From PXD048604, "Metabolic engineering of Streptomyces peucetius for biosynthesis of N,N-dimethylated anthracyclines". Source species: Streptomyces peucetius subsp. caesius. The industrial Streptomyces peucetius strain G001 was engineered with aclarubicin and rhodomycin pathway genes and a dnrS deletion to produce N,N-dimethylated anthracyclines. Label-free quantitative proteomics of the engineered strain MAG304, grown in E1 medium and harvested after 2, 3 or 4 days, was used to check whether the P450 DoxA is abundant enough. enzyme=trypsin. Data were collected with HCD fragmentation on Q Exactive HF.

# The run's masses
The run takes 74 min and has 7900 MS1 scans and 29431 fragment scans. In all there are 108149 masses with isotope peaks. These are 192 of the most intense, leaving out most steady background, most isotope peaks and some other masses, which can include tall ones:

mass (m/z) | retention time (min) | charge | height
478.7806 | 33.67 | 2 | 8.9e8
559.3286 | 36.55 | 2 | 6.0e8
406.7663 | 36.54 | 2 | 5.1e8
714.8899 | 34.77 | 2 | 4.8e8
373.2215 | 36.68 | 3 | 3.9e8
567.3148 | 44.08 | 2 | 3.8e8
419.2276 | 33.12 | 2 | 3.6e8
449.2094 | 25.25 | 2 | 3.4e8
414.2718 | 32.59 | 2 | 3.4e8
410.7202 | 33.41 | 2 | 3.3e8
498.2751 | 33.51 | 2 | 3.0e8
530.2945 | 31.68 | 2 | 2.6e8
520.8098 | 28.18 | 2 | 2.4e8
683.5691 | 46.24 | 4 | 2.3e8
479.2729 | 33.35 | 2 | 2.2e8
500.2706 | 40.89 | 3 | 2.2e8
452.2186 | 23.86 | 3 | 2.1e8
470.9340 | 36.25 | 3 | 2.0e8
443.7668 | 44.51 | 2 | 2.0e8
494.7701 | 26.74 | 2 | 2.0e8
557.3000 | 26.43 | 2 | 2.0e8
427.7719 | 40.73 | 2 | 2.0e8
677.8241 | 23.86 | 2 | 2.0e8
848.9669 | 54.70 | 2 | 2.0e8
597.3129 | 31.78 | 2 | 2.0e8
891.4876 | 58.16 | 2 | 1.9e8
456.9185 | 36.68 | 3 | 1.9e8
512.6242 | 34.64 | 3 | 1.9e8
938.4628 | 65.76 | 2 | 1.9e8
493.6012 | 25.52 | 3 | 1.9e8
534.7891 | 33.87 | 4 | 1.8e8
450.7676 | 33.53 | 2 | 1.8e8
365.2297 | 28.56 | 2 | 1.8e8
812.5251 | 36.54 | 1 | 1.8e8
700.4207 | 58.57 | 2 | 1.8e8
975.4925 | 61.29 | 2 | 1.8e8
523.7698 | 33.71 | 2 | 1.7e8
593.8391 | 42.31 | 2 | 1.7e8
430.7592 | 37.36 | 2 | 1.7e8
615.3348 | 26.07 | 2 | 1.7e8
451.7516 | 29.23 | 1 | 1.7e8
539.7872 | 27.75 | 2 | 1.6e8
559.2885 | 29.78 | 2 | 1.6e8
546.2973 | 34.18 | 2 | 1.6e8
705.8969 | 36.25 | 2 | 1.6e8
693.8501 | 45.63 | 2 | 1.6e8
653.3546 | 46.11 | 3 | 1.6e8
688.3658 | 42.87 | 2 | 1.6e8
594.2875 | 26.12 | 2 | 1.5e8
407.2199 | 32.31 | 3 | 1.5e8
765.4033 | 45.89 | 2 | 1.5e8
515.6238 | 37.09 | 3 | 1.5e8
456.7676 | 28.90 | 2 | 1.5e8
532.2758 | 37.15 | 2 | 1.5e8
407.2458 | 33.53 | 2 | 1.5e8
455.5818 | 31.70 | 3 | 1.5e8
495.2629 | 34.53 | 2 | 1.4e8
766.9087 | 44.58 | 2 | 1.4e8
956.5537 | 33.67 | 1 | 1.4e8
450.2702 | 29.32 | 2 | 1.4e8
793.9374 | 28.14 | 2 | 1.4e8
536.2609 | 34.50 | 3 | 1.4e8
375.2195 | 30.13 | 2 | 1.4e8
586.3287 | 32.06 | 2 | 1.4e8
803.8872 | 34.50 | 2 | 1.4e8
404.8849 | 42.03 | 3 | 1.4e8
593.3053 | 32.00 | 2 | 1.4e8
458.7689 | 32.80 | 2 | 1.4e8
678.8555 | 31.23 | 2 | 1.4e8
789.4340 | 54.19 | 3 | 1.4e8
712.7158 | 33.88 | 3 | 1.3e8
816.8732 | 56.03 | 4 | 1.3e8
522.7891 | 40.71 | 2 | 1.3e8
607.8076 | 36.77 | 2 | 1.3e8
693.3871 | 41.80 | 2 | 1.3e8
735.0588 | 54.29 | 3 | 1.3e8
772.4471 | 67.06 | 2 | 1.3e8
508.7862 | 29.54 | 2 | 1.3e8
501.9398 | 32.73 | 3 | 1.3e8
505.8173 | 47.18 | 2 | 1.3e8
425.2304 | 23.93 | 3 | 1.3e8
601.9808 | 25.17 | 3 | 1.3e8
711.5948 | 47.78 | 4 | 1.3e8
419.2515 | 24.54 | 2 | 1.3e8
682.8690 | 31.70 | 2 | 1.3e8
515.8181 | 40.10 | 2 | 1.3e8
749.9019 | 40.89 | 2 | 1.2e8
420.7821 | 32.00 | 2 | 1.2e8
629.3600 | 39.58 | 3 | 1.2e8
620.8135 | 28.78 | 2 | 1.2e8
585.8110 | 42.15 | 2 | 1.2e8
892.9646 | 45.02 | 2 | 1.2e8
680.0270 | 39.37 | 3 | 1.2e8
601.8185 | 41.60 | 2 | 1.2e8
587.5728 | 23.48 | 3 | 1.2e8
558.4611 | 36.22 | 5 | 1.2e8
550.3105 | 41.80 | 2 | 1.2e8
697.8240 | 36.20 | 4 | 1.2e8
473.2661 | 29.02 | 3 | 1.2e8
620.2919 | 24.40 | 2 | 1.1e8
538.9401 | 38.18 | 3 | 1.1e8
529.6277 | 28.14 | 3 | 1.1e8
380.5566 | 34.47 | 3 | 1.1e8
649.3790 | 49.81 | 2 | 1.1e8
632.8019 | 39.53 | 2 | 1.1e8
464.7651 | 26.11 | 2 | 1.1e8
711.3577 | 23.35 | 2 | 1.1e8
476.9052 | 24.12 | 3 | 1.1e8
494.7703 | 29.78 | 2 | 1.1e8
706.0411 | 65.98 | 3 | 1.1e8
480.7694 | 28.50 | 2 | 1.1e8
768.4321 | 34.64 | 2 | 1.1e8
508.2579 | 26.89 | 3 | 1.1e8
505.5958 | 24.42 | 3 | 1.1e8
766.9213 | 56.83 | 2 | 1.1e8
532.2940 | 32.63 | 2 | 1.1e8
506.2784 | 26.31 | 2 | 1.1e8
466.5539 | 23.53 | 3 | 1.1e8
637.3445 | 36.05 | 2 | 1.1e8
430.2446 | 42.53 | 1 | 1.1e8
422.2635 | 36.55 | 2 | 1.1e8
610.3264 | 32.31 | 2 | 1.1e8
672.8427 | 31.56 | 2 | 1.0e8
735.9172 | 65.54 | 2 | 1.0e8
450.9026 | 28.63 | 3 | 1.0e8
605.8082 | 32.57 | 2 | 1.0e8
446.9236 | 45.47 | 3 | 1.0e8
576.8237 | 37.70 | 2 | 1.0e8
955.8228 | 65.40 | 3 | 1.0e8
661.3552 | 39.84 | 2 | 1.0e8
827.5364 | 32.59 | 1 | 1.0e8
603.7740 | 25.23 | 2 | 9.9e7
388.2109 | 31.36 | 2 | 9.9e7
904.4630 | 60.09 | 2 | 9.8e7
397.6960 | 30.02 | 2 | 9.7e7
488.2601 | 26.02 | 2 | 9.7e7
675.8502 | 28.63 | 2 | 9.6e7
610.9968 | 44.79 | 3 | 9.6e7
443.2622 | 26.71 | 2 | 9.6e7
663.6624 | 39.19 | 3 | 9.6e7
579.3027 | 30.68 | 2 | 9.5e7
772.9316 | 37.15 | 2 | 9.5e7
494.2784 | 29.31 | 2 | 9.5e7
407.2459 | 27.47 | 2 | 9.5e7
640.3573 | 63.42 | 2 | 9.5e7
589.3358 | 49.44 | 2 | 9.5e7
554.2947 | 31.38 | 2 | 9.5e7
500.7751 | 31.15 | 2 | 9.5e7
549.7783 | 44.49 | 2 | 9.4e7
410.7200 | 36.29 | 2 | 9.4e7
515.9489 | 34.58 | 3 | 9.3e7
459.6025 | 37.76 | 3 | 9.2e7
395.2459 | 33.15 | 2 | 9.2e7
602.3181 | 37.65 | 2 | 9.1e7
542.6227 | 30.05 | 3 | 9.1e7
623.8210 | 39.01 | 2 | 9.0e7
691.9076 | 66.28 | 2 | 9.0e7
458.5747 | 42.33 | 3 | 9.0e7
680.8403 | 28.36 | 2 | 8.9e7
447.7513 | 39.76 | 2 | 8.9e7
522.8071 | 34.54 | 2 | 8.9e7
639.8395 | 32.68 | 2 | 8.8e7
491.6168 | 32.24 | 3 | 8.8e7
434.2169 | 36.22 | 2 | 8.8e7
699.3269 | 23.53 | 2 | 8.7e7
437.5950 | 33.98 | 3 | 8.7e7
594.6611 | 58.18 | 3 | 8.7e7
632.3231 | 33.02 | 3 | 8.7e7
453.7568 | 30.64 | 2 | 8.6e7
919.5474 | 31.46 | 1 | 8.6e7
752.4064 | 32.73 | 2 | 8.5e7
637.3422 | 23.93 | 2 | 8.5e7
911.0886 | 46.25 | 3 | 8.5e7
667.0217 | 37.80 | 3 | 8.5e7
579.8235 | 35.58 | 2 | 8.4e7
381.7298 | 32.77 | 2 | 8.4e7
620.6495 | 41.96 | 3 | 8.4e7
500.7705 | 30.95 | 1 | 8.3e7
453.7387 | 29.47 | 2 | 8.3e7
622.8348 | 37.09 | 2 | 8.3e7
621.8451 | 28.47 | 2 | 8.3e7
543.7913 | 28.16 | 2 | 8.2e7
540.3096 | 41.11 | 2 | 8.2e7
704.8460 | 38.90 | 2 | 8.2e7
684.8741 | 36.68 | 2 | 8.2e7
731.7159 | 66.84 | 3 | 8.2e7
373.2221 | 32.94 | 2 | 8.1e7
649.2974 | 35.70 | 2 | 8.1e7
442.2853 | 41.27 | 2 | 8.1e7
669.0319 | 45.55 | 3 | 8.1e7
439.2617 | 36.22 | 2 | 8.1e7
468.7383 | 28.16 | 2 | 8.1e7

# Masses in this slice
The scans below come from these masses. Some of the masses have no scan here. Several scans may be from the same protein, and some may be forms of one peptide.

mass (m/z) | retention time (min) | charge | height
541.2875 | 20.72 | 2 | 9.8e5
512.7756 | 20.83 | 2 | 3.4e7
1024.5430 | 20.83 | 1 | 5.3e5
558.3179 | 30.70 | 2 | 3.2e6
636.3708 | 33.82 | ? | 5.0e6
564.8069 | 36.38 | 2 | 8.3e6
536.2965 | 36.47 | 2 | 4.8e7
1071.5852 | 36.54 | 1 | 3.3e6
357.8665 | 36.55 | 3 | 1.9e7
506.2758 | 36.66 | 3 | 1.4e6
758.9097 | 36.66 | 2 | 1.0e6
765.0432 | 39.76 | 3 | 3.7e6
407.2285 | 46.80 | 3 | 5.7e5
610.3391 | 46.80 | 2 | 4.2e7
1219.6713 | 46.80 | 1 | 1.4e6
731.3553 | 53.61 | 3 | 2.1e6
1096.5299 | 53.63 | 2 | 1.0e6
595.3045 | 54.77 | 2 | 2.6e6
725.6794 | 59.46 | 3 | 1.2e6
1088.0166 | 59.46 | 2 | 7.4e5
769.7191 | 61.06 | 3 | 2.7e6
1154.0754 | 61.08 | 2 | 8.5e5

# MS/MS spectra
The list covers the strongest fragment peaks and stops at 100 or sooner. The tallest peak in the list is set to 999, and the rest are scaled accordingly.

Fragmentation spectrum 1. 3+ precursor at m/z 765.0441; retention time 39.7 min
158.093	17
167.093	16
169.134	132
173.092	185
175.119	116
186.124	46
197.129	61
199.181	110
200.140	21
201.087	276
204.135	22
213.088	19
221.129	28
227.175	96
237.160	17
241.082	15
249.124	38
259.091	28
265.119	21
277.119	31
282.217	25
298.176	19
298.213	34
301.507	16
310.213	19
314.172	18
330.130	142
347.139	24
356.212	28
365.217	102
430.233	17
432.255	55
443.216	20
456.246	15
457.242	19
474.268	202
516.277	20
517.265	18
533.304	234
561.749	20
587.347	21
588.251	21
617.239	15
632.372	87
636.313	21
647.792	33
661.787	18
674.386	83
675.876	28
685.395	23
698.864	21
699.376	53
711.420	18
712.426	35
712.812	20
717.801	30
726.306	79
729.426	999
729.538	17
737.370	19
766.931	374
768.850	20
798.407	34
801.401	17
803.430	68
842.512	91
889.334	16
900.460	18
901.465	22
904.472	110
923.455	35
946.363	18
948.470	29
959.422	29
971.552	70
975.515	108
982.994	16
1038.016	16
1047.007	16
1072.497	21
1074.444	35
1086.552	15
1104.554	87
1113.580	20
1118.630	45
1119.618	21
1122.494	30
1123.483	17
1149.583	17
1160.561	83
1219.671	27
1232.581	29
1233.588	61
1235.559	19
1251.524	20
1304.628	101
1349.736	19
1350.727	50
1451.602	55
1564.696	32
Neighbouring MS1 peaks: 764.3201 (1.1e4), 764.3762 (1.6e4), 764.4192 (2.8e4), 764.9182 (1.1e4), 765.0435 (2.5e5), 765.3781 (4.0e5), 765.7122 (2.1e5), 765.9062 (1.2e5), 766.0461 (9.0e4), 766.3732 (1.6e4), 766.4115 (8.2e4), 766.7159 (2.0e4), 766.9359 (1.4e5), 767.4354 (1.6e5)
Assigned peaks:
- 175.119: y1
- 432.255: y4
- 533.304: y5
- 632.372: y6
- 729.426: y7
- 365.217: y7 2+
- 842.512: y8
- 971.552: y9
- 1118.630: y10
- 1219.671: y11
- 674.386: y12 2+
- 1047.007: y18 2+
- 201.087: b2
- 330.130: b3
- 946.363: b8
- 1074.444: b9
- 588.251: b10 2+
- 661.787: b11 2+
- 1451.602: b12
- 726.306: b12 2+
- 1564.696: b13
- 158.093: y1-NH3
- 516.277: y5-NH3
- 711.420: y7-H2O
- 356.212: y7-H2O 2+
- 1038.016: y18-H2O 2+
- 717.801: b12-NH3 2+
- 173.092: a2
- 169.134: int. PV-CO
- 197.129: int. PV
- 221.129: int. TF-CO
- 241.082: int. EE-H2O
- 249.124: int. TF
- 259.091: int. EE
- 277.119: int. FE
- 298.176: int. PVT
- 310.213: int. IPV
- 456.246: int. PVTGT
Best hit: AEEYGSH[+57.0215]DKTFEIPVTGTVR
Confidence in the match: possible, 40%
Not ruled out: AEEYGSHDK[+57.0215]TFEIPVTGTVR [unlikely, 20%]; AEEYGSHD[+57.0215]KTFEIPVTGTVR [unlikely, 10%]
The fragments leave the site open.

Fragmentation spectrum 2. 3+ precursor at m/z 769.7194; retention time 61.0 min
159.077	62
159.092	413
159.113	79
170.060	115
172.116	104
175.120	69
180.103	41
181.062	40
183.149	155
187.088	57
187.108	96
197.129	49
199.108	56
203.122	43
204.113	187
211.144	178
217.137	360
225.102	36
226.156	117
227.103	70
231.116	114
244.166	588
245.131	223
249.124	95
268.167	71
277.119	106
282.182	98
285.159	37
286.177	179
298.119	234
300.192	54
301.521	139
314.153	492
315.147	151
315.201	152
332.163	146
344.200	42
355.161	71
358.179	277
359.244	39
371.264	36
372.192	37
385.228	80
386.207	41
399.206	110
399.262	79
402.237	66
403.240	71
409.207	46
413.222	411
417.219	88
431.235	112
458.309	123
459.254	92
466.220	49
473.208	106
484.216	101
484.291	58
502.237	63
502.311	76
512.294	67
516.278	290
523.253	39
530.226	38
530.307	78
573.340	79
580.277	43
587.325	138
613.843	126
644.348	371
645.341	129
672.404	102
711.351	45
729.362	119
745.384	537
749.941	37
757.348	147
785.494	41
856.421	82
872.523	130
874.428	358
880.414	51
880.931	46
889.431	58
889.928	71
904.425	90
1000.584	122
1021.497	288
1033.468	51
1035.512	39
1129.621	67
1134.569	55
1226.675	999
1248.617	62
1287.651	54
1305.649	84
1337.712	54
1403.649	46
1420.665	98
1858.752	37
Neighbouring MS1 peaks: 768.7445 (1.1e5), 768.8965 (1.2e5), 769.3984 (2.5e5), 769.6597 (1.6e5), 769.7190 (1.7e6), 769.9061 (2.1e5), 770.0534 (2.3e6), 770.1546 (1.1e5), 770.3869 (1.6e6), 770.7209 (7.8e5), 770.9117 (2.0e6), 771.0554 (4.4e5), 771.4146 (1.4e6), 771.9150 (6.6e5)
Assigned peaks:
- 244.166: y2
- 315.201: y3
- 402.237: y4
- 459.254: y5
- 516.278: y6
- 587.325: y7
- 644.348: y8
- 745.384: y9
- 874.428: y10
- 1021.497: y11
- 1134.569: y12
- 1248.617: y14
- 1305.649: y15
- 1420.665: y16
- 889.431: y19 2+
- 245.131: b2
- 332.163: b3
- 431.235: b4
- 530.307: b5
- 226.156: y2-H2O
- 285.159: y7-H2O 2+
- 856.421: y10-H2O
- 502.237: y11-H2O 2+
- 1287.651: y15-H2O
- 1403.649: y16-NH3
- 880.414: y19-H2O 2+
- 314.153: b3-H2O
- 413.222: b4-H2O
- 512.294: b5-H2O
- 217.137: a2
- 403.240: a4
- 159.077: int. TG
- 159.113: int. SV-CO
- 183.149: int. PL-CO
- 187.108: int. SV
- 197.129: int. VP
- 211.144: int. PL
- 249.124: int. FE-CO
- 268.167: int. SVV-H2O
- 277.119: int. FE
- 282.182: int. LSV-H2O
- 286.177: int. SVV
- 300.192: int. LSV
- 358.179: int. PLM[+15.9949]
- 399.262: int. LSVV
- 473.208: int. PLM[+15.9949]N[+0.9840]
- 530.226: int. PLM[+15.9949]N[+0.9840]G
- 889.928: y19 2+ iso1
Best hit: MLSVVPLM[+15.9949]N[+0.9840]GGGLFETGAGGSAPK
Confidence in the match: probable, 90%

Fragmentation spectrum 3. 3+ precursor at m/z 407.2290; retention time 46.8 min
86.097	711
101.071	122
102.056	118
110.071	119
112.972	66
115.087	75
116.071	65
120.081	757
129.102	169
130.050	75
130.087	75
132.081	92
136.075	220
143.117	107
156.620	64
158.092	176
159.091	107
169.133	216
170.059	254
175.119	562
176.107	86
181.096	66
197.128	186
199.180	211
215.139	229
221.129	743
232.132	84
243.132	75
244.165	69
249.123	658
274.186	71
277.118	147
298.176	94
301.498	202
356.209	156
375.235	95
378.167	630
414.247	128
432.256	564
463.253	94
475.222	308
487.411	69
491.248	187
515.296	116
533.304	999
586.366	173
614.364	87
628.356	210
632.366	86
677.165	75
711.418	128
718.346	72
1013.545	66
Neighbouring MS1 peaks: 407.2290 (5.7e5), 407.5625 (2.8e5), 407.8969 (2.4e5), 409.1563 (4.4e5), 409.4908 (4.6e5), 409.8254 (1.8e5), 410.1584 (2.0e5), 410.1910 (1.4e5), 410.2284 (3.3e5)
Assigned peaks:
- 175.119: y1
- 274.186: y2
- 375.235: y3
- 432.256: y4
- 533.304: y5
- 632.366: y6
- 249.123: b2
- 378.167: b3
- 491.248: b4
- 158.092: y1-NH3
- 414.247: y4-H2O
- 515.296: y5-H2O
- 614.364: y6-H2O
- 711.418: y7-H2O
- 356.209: y7-H2O 2+
- 221.129: a2
- 463.253: a4
- 169.133: int. PV-CO
- 197.128: int. PV
- 215.139: int. EI-CO
- 243.132: int. EI
- 277.118: int. FE
- 298.176: int. PVT
- 86.097: imm(L/I)
- 102.056: imm(E)
- 120.081: imm(F)
Best hit: TFEIPVTGTVR
Confidence in the match: confident, 99%

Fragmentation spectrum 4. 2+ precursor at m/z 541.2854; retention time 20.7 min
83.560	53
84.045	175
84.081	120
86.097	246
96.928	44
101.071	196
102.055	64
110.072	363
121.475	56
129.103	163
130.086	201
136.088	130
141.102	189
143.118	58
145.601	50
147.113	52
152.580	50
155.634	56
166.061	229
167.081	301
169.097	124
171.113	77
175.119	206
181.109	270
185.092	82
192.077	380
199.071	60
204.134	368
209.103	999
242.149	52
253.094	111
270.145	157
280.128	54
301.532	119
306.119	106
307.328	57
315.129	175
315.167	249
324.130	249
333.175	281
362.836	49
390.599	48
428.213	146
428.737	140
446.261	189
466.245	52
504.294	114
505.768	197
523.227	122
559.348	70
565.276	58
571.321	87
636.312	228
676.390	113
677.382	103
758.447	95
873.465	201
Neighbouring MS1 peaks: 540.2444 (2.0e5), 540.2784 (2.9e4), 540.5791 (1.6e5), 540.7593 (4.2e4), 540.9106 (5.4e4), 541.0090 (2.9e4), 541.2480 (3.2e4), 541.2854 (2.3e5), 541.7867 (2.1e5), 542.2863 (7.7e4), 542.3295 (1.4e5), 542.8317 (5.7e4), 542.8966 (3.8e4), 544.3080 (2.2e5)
Assigned peaks:
- 147.113: y1
- 333.175: y2
- 446.261: y3
- 559.348: y4
- 758.447: y6
- 873.465: y7
- 505.768: y8 2+
- 209.103: b2
- 324.130: b3
- 523.227: b5
- 636.312: b6
- 129.103: y1-H2O
- 130.086: y1-NH3
- 315.167: y2-H2O
- 306.119: b3-H2O
- 181.109: a2
- 242.149: int. QL
- 253.094: int. HD
- 315.129: int. DAQ
- 428.213: int. DAQL
- 84.045: imm(Q-NH3)
- 84.081: imm(K-NH3)
- 86.097: imm(L/I)
- 101.071: imm(Q)
- 110.072: imm(H)
Best hit: AHDAQLIE[+57.0215]K
Confidence in the match: likely, 75%

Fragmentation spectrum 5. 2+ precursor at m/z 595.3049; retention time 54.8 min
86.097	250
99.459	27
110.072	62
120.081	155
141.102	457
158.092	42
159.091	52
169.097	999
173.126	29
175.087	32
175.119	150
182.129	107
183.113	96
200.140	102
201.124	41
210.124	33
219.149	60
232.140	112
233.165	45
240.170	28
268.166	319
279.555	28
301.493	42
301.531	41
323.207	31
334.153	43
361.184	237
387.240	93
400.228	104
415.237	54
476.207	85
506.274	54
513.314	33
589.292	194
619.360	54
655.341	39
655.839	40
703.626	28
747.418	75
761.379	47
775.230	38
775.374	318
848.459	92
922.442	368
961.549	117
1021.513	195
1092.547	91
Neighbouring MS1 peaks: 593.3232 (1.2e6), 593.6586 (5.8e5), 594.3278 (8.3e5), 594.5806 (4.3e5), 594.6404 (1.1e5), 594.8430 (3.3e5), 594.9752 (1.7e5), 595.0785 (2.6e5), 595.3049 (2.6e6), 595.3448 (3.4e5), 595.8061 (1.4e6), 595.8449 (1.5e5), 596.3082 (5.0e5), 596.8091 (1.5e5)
Assigned peaks:
- 175.119: y1
- 232.140: y2
- 361.184: y3
- 476.207: y4
- 589.292: y5
- 775.374: y6
- 922.442: y7
- 1021.513: y8
- 1092.547: y9
- 169.097: b2
- 268.166: b3
- 415.237: b4
- 158.092: y1-NH3
- 141.102: a2
- 240.170: a3
- 387.240: a4
- 334.153: int. FW
- 86.097: imm(L/I)
- 120.081: imm(F)
- 159.091: imm(W)
Best hit: PAVFWLDEGR
Confidence in the match: confident, 99%

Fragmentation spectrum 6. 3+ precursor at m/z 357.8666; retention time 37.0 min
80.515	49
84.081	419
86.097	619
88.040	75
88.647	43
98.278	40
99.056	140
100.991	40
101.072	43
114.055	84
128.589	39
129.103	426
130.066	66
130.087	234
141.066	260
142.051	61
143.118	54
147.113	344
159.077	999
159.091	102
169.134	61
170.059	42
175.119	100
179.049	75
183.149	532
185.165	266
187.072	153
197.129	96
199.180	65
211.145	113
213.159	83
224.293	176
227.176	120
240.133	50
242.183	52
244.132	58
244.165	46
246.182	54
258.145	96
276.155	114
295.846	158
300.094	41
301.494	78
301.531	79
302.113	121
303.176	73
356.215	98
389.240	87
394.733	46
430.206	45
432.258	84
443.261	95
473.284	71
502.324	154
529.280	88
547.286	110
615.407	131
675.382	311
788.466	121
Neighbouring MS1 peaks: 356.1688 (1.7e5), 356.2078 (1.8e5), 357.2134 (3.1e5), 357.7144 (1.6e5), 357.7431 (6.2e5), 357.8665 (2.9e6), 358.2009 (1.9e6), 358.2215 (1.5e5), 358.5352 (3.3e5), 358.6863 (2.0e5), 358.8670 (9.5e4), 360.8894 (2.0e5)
Assigned peaks:
- 147.113: y1
- 246.182: y2
- 432.258: y3
- 547.286: y4
- 675.382: y5
- 788.466: y6
- 394.733: y6 2+
- 443.261: y7 2+
- 295.846: y7 3+
- 187.072: b2
- 129.103: y1-H2O
- 130.087: y1-NH3
- 529.280: y4-H2O
- 88.040: a1
- 159.077: a2
- 183.149: int. PI-CO
- 211.145: int. PI
- 302.113: int. DW
- 430.206: int. KDW
- 84.081: imm(K-NH3)
- 86.097: imm(L/I)
- 159.091: imm(W)
Best hit: DAPIKDWVK
Confidence in the match: confident, 99%

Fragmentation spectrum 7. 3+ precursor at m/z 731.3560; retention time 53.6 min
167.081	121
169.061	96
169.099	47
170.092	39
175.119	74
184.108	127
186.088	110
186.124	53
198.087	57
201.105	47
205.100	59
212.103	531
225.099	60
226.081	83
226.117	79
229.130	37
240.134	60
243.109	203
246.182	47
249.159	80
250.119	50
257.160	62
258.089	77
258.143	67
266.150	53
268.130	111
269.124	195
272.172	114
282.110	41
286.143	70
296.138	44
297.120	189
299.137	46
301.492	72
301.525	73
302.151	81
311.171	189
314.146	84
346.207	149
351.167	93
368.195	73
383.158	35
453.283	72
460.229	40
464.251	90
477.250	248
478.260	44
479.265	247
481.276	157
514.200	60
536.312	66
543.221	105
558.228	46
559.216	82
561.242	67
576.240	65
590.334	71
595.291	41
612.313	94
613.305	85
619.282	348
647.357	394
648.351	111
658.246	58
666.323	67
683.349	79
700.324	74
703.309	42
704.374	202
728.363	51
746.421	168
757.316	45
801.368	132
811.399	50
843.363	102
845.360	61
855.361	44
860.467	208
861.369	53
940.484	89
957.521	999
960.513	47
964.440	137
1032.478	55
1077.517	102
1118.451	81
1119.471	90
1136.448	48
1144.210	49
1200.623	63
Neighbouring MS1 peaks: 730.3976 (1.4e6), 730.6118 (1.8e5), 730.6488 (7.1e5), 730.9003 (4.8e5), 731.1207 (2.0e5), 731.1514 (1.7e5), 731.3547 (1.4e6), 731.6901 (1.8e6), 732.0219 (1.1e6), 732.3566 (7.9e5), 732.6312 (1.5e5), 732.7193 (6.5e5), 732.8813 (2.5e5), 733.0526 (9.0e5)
Assigned peaks:
- 346.207: y3
- 477.250: y4
- 590.334: y5
- 647.357: y6
- 746.421: y7
- 860.467: y8
- 957.521: y9
- 479.265: y9 2+
- 1200.623: y12
- 186.088: b2
- 243.109: b3
- 314.146: b4
- 576.240: b6
- 861.369: b9
- 257.160: y2-H2O
- 258.143: y2-NH3
- 460.229: y4-NH3
- 940.484: y9-NH3
- 169.061: b2-NH3
- 225.099: b3-H2O
- 226.081: b3-NH3
- 296.138: b4-H2O
- 297.120: b4-NH3
- 558.228: b6-H2O
- 559.216: b6-NH3
- 843.363: b9-H2O
- 1118.451: b12-H2O
- 184.108: int. PN-CO
- 212.103: int. PN
- 268.130: int. PST-H2O
- 286.143: int. PST
- 302.151: int. GLM
- 311.171: int. VPN
- 368.195: int. PNVG
- 481.276: int. PNVGL
Best hit: ANGAFDPSTMGSVPNVGLMAQK
Confidence in the match: confident, 99%

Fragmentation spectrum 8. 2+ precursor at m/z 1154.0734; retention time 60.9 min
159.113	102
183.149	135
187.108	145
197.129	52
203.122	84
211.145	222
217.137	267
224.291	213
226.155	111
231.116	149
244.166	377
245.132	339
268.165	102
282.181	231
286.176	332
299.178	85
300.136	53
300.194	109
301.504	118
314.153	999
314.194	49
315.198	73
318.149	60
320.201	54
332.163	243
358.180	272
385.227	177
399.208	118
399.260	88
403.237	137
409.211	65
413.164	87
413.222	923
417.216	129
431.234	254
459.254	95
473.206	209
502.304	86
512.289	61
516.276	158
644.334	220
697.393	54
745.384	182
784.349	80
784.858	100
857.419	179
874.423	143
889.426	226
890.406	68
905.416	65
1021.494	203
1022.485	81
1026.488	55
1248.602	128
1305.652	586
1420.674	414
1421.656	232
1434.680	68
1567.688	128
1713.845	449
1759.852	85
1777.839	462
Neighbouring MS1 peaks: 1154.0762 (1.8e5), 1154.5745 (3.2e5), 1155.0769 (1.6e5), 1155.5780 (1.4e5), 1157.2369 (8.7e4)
The same neutral mass as scan 2, in a different charge state and at about the same time. The peaks in common include scan 2's y8, y9, y10, y11, y14, y15, y16 and y19 2+.
Assigned peaks:
- 244.166: y2
- 315.198: y3
- 459.254: y5
- 516.276: y6
- 644.334: y8
- 745.384: y9
- 874.423: y10
- 1021.494: y11
- 1248.602: y14
- 1305.652: y15
- 1420.674: y16
- 1567.688: y17
- 784.349: y17 2+
- 1777.839: y19
- 889.426: y19 2+
- 245.132: b2
- 332.163: b3
- 431.234: b4
- 226.155: y2-H2O
- 1713.845: y19-CH4SO
- 1759.852: y19-H2O
- 857.419: y19-CH4SO 2+
- 314.153: b3-H2O
- 413.222: b4-H2O
- 512.289: b5-H2O
- 217.137: a2
- 403.237: a4
- 159.113: int. SV-CO
- 183.149: int. PL-CO
- 187.108: int. SV
- 197.129: int. VP
- 211.145: int. PL
- 268.165: int. SVV-H2O
- 286.176: int. SVV
- 358.180: int. PLM[+15.9949]
- 399.260: int. LSVV
- 473.206: int. PLM[+15.9949]N[+0.9840]
- 784.858: y17 2+ iso1
Best hit: MLSVVPLM[+15.9949]N[+0.9840]GGGLFETGAGGSAPK
Confidence in the match: confident, 99%

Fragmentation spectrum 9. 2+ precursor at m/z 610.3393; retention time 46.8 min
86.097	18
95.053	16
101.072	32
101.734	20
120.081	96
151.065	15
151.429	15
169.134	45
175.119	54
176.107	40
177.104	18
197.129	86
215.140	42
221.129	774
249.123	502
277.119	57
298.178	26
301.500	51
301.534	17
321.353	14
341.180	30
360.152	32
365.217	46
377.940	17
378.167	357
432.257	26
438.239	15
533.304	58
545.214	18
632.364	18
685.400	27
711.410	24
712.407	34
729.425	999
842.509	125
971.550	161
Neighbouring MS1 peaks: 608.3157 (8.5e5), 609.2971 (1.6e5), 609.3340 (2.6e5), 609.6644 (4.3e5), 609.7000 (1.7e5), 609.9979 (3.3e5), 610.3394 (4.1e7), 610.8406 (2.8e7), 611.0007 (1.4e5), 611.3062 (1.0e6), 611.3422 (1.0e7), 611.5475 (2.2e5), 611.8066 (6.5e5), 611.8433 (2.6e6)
The same neutral mass as scan 3, at another charge and at about the same time. The peaks in common include that scan's b2, b3, y1, y4 and y5.
Assigned peaks:
- 175.119: y1
- 432.257: y4
- 533.304: y5
- 729.425: y7
- 365.217: y7 2+
- 842.509: y8
- 971.550: y9
- 249.123: b2
- 378.167: b3
- 711.410: y7-H2O
- 712.407: y7-NH3
- 360.152: b3-H2O
- 221.129: a2
- 169.134: int. PV-CO
- 197.129: int. PV
- 277.119: int. FE
- 298.178: int. PVT
- 86.097: imm(L/I)
- 120.081: imm(F)
Best hit: TFEIPVTGTVR
Confidence in the match: confident, 99%

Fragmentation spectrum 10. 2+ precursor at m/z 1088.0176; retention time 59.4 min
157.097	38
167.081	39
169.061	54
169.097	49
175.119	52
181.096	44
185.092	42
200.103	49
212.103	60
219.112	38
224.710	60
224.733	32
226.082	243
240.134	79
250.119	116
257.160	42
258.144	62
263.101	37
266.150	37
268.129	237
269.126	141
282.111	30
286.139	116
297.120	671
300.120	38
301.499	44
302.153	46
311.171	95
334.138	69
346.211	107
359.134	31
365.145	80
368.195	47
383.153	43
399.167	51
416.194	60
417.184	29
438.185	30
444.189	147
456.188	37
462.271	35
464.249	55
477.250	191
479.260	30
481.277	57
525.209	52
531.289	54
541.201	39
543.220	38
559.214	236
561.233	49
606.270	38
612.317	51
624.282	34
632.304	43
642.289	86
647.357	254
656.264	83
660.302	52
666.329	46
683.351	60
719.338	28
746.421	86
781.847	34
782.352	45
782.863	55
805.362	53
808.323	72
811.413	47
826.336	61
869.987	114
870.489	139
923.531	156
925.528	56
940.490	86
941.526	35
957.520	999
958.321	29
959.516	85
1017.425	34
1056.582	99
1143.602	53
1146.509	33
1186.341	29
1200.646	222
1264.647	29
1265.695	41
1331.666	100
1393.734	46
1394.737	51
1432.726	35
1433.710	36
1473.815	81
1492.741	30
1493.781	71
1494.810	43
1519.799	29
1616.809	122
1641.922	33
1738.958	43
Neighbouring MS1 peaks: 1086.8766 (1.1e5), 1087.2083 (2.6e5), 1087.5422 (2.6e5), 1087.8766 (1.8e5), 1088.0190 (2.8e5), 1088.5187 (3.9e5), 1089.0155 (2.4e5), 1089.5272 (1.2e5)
Compared with scan 7, the neutral mass is about 17.03 Da lighter. Recurring here: that scan's y3, y4, y6, y7, y9 and y12. Shifted by that mass: that scan's b2 to 169.061, b3 to 226.082, b4 to 297.120, b6 to 559.214.
Assigned peaks:
- 346.211: y3
- 477.250: y4
- 647.357: y6
- 746.421: y7
- 957.520: y9
- 1056.582: y10
- 1143.602: y11
- 1200.646: y12
- 1331.666: y13
- 1432.726: y14
- 1616.809: y16
- 169.061: b2
- 226.082: b3
- 297.120: b4
- 444.189: b5
- 559.214: b6
- 656.264: b7
- 257.160: y2-H2O
- 258.144: y2-NH3
- 940.490: y9-NH3
- 541.201: b6-H2O
- 826.336: b9-H2O
- 269.126: a4
- 416.194: a5
- 157.097: int. VG
- 167.081: int. PS-H2O
- 185.092: int. PS
- 200.103: int. AQ
- 212.103: int. PN
- 219.112: int. AF
- 263.101: int. FD
- 268.129: int. PST-H2O
- 282.111: int. DPS-H2O
- 286.139: int. PST
- 300.120: int. DPS
- 302.153: int. GLM
- 311.171: int. VPN
- 334.138: int. AFD
- 368.195: int. PNVG
- 417.184: int. PSTM
- 481.277: int. PNVGL
- 561.233: int. PSTMGS
- 612.317: int. PNVGLM
Best hit: AN[-17.0265]GAFDPSTMGSVPNVGLMAQK
Confidence in the match: likely, 75%

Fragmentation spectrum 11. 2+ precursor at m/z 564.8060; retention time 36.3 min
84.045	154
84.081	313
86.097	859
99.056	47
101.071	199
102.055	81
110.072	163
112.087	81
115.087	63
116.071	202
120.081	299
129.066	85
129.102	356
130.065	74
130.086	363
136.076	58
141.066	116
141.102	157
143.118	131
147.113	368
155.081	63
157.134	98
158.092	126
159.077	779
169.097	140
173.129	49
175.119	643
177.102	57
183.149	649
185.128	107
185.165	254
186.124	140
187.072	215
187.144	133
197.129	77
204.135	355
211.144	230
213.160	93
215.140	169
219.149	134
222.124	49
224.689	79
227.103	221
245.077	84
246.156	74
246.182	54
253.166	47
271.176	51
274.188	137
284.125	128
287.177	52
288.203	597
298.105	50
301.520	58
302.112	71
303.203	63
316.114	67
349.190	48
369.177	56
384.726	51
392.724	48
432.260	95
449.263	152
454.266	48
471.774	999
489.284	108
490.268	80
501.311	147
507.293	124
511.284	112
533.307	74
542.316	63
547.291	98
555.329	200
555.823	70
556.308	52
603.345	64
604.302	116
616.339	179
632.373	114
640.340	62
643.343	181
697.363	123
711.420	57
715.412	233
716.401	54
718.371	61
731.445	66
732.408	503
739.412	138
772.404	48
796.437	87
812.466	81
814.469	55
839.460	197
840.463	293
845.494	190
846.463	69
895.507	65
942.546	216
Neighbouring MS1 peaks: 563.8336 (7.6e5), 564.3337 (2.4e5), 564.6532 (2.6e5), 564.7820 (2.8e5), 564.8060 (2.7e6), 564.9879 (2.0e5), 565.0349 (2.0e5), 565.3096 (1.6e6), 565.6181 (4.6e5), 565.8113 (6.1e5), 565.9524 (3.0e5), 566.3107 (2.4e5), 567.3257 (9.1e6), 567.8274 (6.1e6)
Compared with scan 6, the neutral mass is about 57.02 Da heavier. Shared peaks include scan 6's b2, y1, y2, y3 and y4. Moved by the same mass, divided by the ion's charge: scan 6's y5 to 732.408, y6 to 845.494, y7 2+ to 471.774.
Assigned peaks:
- 147.113: y1
- 246.182: y2
- 432.260: y3
- 547.291: y4
- 732.408: y5
- 845.494: y6
- 942.546: y7
- 471.774: y7 2+
- 507.293: y8 2+
- 187.072: b2
- 284.125: b3
- 697.363: b6
- 129.102: y1-H2O
- 130.086: y1-NH3
- 159.077: a2
- 796.437: int. PIK[+57.0215]DWV
- 84.081: imm(K-NH3)
- 86.097: imm(L/I)
Best hit: DAPIK[+57.0215]DWVK
Confidence in the match: likely, 70%

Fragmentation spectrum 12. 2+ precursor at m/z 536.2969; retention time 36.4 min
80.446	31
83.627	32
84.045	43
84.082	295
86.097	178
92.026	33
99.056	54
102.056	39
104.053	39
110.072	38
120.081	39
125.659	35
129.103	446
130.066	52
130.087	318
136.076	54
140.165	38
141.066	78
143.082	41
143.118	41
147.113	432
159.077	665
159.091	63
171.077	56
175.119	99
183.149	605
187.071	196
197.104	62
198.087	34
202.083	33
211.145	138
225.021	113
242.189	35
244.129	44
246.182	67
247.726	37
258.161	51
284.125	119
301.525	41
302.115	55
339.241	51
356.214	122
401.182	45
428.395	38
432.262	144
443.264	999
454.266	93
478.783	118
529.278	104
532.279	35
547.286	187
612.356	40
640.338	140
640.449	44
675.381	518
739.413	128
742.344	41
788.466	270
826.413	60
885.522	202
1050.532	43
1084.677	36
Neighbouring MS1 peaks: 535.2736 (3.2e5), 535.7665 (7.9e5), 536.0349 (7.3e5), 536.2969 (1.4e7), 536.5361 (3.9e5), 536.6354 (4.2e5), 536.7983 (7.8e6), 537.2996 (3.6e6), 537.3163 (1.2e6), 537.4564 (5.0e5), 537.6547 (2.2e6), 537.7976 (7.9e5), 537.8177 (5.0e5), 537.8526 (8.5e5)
The same neutral mass as scan 6, in a different charge state. The peaks in common include scan 6's b2, y1, y2, y3, y4, y5, y6 and y7 2+.
Assigned peaks:
- 147.113: y1
- 246.182: y2
- 432.262: y3
- 547.286: y4
- 675.381: y5
- 788.466: y6
- 885.522: y7
- 443.264: y7 2+
- 478.783: y8 2+
- 187.071: b2
- 284.125: b3
- 826.413: b7
- 129.103: y1-H2O
- 130.087: y1-NH3
- 529.278: y4-H2O
- 159.077: a2
- 183.149: int. PI-CO
- 211.145: int. PI
- 244.129: int. KD
- 302.115: int. DW
- 339.241: int. PIK
- 401.182: int. DWV
- 454.266: int. PIKD
- 739.413: int. PIKDWV
- 84.082: imm(K-NH3)
- 86.097: imm(L/I)
- 159.091: imm(W)
Best hit: DAPIKDWVK
Confidence in the match: confident, 99%

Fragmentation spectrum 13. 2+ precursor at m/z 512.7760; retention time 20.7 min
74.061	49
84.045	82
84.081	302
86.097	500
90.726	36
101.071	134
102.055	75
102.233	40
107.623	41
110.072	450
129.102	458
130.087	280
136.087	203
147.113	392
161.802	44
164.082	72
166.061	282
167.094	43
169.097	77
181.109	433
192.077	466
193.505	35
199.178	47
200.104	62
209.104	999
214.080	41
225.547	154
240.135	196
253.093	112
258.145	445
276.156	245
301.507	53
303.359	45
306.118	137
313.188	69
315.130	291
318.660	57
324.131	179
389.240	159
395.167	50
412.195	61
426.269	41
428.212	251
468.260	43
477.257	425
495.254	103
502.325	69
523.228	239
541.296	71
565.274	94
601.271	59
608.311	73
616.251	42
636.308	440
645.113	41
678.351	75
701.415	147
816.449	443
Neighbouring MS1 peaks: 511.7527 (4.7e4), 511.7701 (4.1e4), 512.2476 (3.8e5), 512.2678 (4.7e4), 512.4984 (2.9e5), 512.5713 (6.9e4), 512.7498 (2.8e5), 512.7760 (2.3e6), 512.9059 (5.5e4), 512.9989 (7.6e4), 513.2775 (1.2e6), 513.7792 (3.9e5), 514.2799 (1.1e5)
Assigned peaks:
- 147.113: y1
- 276.156: y2
- 389.240: y3
- 502.325: y4
- 701.415: y6
- 816.449: y7
- 477.257: y8 2+
- 209.104: b2
- 324.131: b3
- 395.167: b4
- 523.228: b5
- 636.308: b6
- 318.660: b6 2+
- 129.102: y1-H2O
- 130.087: y1-NH3
- 258.145: y2-H2O
- 306.118: b3-H2O
- 181.109: a2
- 608.311: a6
- 200.104: int. AQ
- 253.093: int. HD
- 313.188: int. AQL
- 315.130: int. DAQ
- 426.269: int. AQLI
- 428.212: int. DAQL
- 84.045: imm(E-H2O)
- 84.081: imm(K-NH3)
- 86.097: imm(L/I)
- 101.071: imm(Q)
- 102.055: imm(E)
- 110.072: imm(H)
Best hit: AHDAQLIEK
Confidence in the match: confident, 99%

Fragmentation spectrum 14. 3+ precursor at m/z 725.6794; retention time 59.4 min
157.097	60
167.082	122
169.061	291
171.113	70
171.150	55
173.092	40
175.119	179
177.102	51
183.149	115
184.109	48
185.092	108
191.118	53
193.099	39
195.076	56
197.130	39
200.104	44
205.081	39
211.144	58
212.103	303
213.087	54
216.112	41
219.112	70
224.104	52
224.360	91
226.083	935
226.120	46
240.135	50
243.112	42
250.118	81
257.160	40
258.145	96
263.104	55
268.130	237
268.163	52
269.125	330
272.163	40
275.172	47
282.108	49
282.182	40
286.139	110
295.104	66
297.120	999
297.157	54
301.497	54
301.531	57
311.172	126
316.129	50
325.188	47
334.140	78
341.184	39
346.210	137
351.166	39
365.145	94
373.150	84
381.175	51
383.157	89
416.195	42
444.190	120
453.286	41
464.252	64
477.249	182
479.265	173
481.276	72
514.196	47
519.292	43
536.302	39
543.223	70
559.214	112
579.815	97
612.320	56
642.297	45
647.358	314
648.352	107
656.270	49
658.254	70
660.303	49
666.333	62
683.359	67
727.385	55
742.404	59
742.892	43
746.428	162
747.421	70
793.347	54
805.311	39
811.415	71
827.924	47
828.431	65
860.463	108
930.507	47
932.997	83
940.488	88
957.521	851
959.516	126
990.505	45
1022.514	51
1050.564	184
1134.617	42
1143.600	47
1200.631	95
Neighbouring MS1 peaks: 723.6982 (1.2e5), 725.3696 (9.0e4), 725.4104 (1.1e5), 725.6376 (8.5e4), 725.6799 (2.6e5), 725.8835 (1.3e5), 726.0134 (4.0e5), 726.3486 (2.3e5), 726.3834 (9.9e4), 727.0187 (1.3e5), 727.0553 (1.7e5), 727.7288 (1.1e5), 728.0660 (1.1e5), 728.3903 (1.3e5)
Compared with scan 7, this peptide measures about 17.03 Da lighter. Recurring here: that scan's y3, y4, y6, y7, y8, y9, y9 2+ and y12. Moved by the same mass: that scan's b2 to 169.061, b3 to 226.083, b4 to 297.120, b6 to 559.214.
Assigned peaks:
- 275.172: y2
- 346.210: y3
- 477.249: y4
- 647.358: y6
- 746.428: y7
- 860.463: y8
- 957.521: y9
- 479.265: y9 2+
- 1143.600: y11
- 1200.631: y12
- 666.333: y13 2+
- 169.061: b2
- 226.083: b3
- 297.120: b4
- 444.190: b5
- 559.214: b6
- 656.270: b7
- 257.160: y2-H2O
- 258.145: y2-NH3
- 940.488: y9-NH3
- 269.125: a4
- 416.195: a5
- 157.097: int. VG
- 167.082: int. PS-H2O
- 171.113: int. GL
- 184.109: int. PN-CO
- 185.092: int. PS
- 191.118: int. AF-CO
- 197.130: int. VP
- 200.104: int. AQ
- 212.103: int. PN
- 213.087: int. DP
- 219.112: int. AF
- 263.104: int. FD
- 268.130: int. PST-H2O
- 286.139: int. PST
- 311.172: int. VPN
- 334.140: int. AFD
- 341.184: int. GSVP
- 373.150: int. N[-17.0265]GAF
- 481.276: int. PNVGL
- 612.320: int. PNVGLM
Best hit: AN[-17.0265]GAFDPSTMGSVPNVGLMAQK
Confidence in the match: likely, 70%

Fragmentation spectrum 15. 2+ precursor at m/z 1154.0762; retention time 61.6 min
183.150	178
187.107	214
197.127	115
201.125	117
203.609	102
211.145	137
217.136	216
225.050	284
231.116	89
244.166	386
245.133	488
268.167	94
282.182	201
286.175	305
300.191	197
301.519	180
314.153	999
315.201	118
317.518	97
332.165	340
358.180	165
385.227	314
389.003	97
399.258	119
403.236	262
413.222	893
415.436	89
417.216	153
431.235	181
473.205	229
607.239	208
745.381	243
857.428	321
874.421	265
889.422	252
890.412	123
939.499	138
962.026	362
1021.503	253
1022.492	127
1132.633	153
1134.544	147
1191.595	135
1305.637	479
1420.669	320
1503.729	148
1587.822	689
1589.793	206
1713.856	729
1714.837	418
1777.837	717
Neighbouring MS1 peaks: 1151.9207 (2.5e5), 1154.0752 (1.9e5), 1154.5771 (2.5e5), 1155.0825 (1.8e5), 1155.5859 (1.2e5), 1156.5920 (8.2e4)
Same neutral mass as scan 2, at another charge. Recurring here: that scan's y2, y3, y9, y10, y11, y15, y16 and y19 2+.
Assigned peaks:
- 244.166: y2
- 315.201: y3
- 745.381: y9
- 874.421: y10
- 1021.503: y11
- 1191.595: y13
- 1305.637: y15
- 1420.669: y16
- 1777.837: y19
- 889.422: y19 2+
- 245.133: b2
- 332.165: b3
- 431.235: b4
- 857.428: y19-CH4SO 2+
- 314.153: b3-H2O
- 413.222: b4-H2O
- 217.136: a2
- 403.236: a4
- 183.150: int. PL-CO
- 187.107: int. SV
- 197.127: int. VP
- 201.125: int. LS
- 211.145: int. PL
- 268.167: int. SVV-H2O
- 282.182: int. LSV-H2O
- 286.175: int. SVV
- 300.191: int. LSV
- 358.180: int. PLM[+15.9949]
- 399.258: int. LSVV
- 473.205: int. PLM[+15.9949]N[+0.9840]
Best hit: MLSVVPLM[+15.9949]N[+0.9840]GGGLFETGAGGSAPK
Confidence in the match: probable, 90%

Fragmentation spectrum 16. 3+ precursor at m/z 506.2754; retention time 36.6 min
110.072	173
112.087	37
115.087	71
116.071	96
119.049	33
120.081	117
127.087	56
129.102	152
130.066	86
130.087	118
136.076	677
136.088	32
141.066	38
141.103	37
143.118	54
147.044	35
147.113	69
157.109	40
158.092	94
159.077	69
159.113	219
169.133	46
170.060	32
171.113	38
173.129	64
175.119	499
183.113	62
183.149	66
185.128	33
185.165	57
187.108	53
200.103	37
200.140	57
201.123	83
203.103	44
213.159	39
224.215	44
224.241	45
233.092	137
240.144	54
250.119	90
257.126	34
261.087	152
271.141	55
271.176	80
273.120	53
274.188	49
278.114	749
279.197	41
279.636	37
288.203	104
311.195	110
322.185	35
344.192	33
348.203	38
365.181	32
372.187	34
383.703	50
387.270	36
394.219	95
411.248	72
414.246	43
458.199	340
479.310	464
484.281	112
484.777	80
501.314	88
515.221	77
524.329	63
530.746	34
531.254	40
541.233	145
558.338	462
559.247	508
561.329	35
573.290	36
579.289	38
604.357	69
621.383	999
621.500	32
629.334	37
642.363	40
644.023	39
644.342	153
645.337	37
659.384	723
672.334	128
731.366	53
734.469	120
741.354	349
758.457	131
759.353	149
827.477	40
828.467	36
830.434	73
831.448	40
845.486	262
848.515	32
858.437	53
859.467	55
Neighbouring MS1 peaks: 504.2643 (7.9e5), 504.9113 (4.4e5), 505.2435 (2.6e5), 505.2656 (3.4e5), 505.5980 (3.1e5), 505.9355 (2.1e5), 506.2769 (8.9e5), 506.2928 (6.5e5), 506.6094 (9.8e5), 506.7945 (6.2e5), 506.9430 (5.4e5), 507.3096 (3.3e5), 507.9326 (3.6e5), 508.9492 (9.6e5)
Assigned peaks:
- 175.119: y1
- 288.203: y2
- 387.270: y3
- 501.314: y4
- 558.338: y5
- 659.384: y6
- 758.457: y7
- 845.486: y8
- 458.199: b4
- 559.247: b5
- 672.334: b6
- 858.437: b8
- 157.109: y1-H2O
- 158.092: y1-NH3
- 271.176: y2-NH3
- 484.281: y4-NH3
- 642.363: y6-NH3
- 827.477: y8-H2O
- 828.467: y8-NH3
- 414.246: y8-H2O 2+
- 541.233: b5-H2O
- 741.354: b7-H2O
- 531.254: a5
- 644.342: a6
- 830.434: a8
- 271.141: int. GNV
- 273.120: int. TGN
- 372.187: int. VTGN
- 112.087: imm(R-NH3)
Best hit: RGEDTISVTGNVLR
Confidence in the match: confident, 99%
Probable second peptide in the scan: YNIPIHVR (2+, m/z 506.29): y2 274.188, b2 278.114, y3 411.248, y4 524.329, y5 621.383, y6 734.469, y7 848.515

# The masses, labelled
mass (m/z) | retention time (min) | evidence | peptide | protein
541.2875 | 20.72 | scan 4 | AHDAQLIE[+57.0215]K (uncertain) | Isocitrate dehydrogenase [NADP] (A0ABY6I0M4), if the peptide is right
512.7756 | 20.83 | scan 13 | AHDAQLIEK | Isocitrate dehydrogenase [NADP] (A0ABY6I0M4)
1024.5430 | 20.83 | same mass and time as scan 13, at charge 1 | AHDAQLIEK | Isocitrate dehydrogenase [NADP] (A0ABY6I0M4)
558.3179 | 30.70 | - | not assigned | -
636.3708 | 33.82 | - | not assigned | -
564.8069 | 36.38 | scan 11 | DAPIK[+57.0215]DWVK (uncertain) | Isocitrate dehydrogenase [NADP] (A0ABY6I0M4), if the peptide is right
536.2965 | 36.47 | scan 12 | DAPIKDWVK | Isocitrate dehydrogenase [NADP] (A0ABY6I0M4)
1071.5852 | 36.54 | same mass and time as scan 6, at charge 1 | DAPIKDWVK | Isocitrate dehydrogenase [NADP] (A0ABY6I0M4)
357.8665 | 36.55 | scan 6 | DAPIKDWVK | Isocitrate dehydrogenase [NADP] (A0ABY6I0M4)
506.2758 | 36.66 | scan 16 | RGEDTISVTGNVLR | Isocitrate dehydrogenase [NADP] (A0ABY6I0M4)
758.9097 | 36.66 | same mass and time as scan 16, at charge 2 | RGEDTISVTGNVLR | Isocitrate dehydrogenase [NADP] (A0ABY6I0M4)
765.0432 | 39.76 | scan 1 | AEEYGSH[+57.0215]DKTFEIPVTGTVR (only a guess) | Isocitrate dehydrogenase [NADP] (A0ABY6I0M4), if the peptide is right
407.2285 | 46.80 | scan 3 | TFEIPVTGTVR | Isocitrate dehydrogenase [NADP] (A0ABY6I0M4)
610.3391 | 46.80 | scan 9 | TFEIPVTGTVR | Isocitrate dehydrogenase [NADP] (A0ABY6I0M4)
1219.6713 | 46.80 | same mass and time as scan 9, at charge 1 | TFEIPVTGTVR | Isocitrate dehydrogenase [NADP] (A0ABY6I0M4)
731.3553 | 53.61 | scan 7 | ANGAFDPSTMGSVPNVGLMAQK | Isocitrate dehydrogenase [NADP] (A0ABY6I0M4)
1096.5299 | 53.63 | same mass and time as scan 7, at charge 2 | ANGAFDPSTMGSVPNVGLMAQK | Isocitrate dehydrogenase [NADP] (A0ABY6I0M4)
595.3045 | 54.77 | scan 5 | PAVFWLDEGR | Isocitrate dehydrogenase [NADP] (A0ABY6I0M4)
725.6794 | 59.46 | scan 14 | AN[-17.0265]GAFDPSTMGSVPNVGLMAQK (uncertain) | Isocitrate dehydrogenase [NADP] (A0ABY6I0M4), if the peptide is right
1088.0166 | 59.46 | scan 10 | AN[-17.0265]GAFDPSTMGSVPNVGLMAQK (uncertain) | Isocitrate dehydrogenase [NADP] (A0ABY6I0M4), if the peptide is right
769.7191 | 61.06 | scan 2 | MLSVVPLM[+15.9949]N[+0.9840]GGGLFETGAGGSAPK | Isocitrate dehydrogenase [NADP] (A0ABY6I0M4)
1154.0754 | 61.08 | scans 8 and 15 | MLSVVPLM[+15.9949]N[+0.9840]GGGLFETGAGGSAPK | Isocitrate dehydrogenase [NADP] (A0ABY6I0M4)

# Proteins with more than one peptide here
- Scans 2, 3, 5, 6, 7, 8, 9, 12, 13, 15 and 16: 7 peptides of Isocitrate dehydrogenase [NADP] (OGH68_02870, A0ABY6I0M4). These scans cover residues 393-414, 424-434, 461-469, 481-499, 532-545 and 563-586 of its 739 residues. Scans 1, 4, 10, 11 and 14 may belong here too.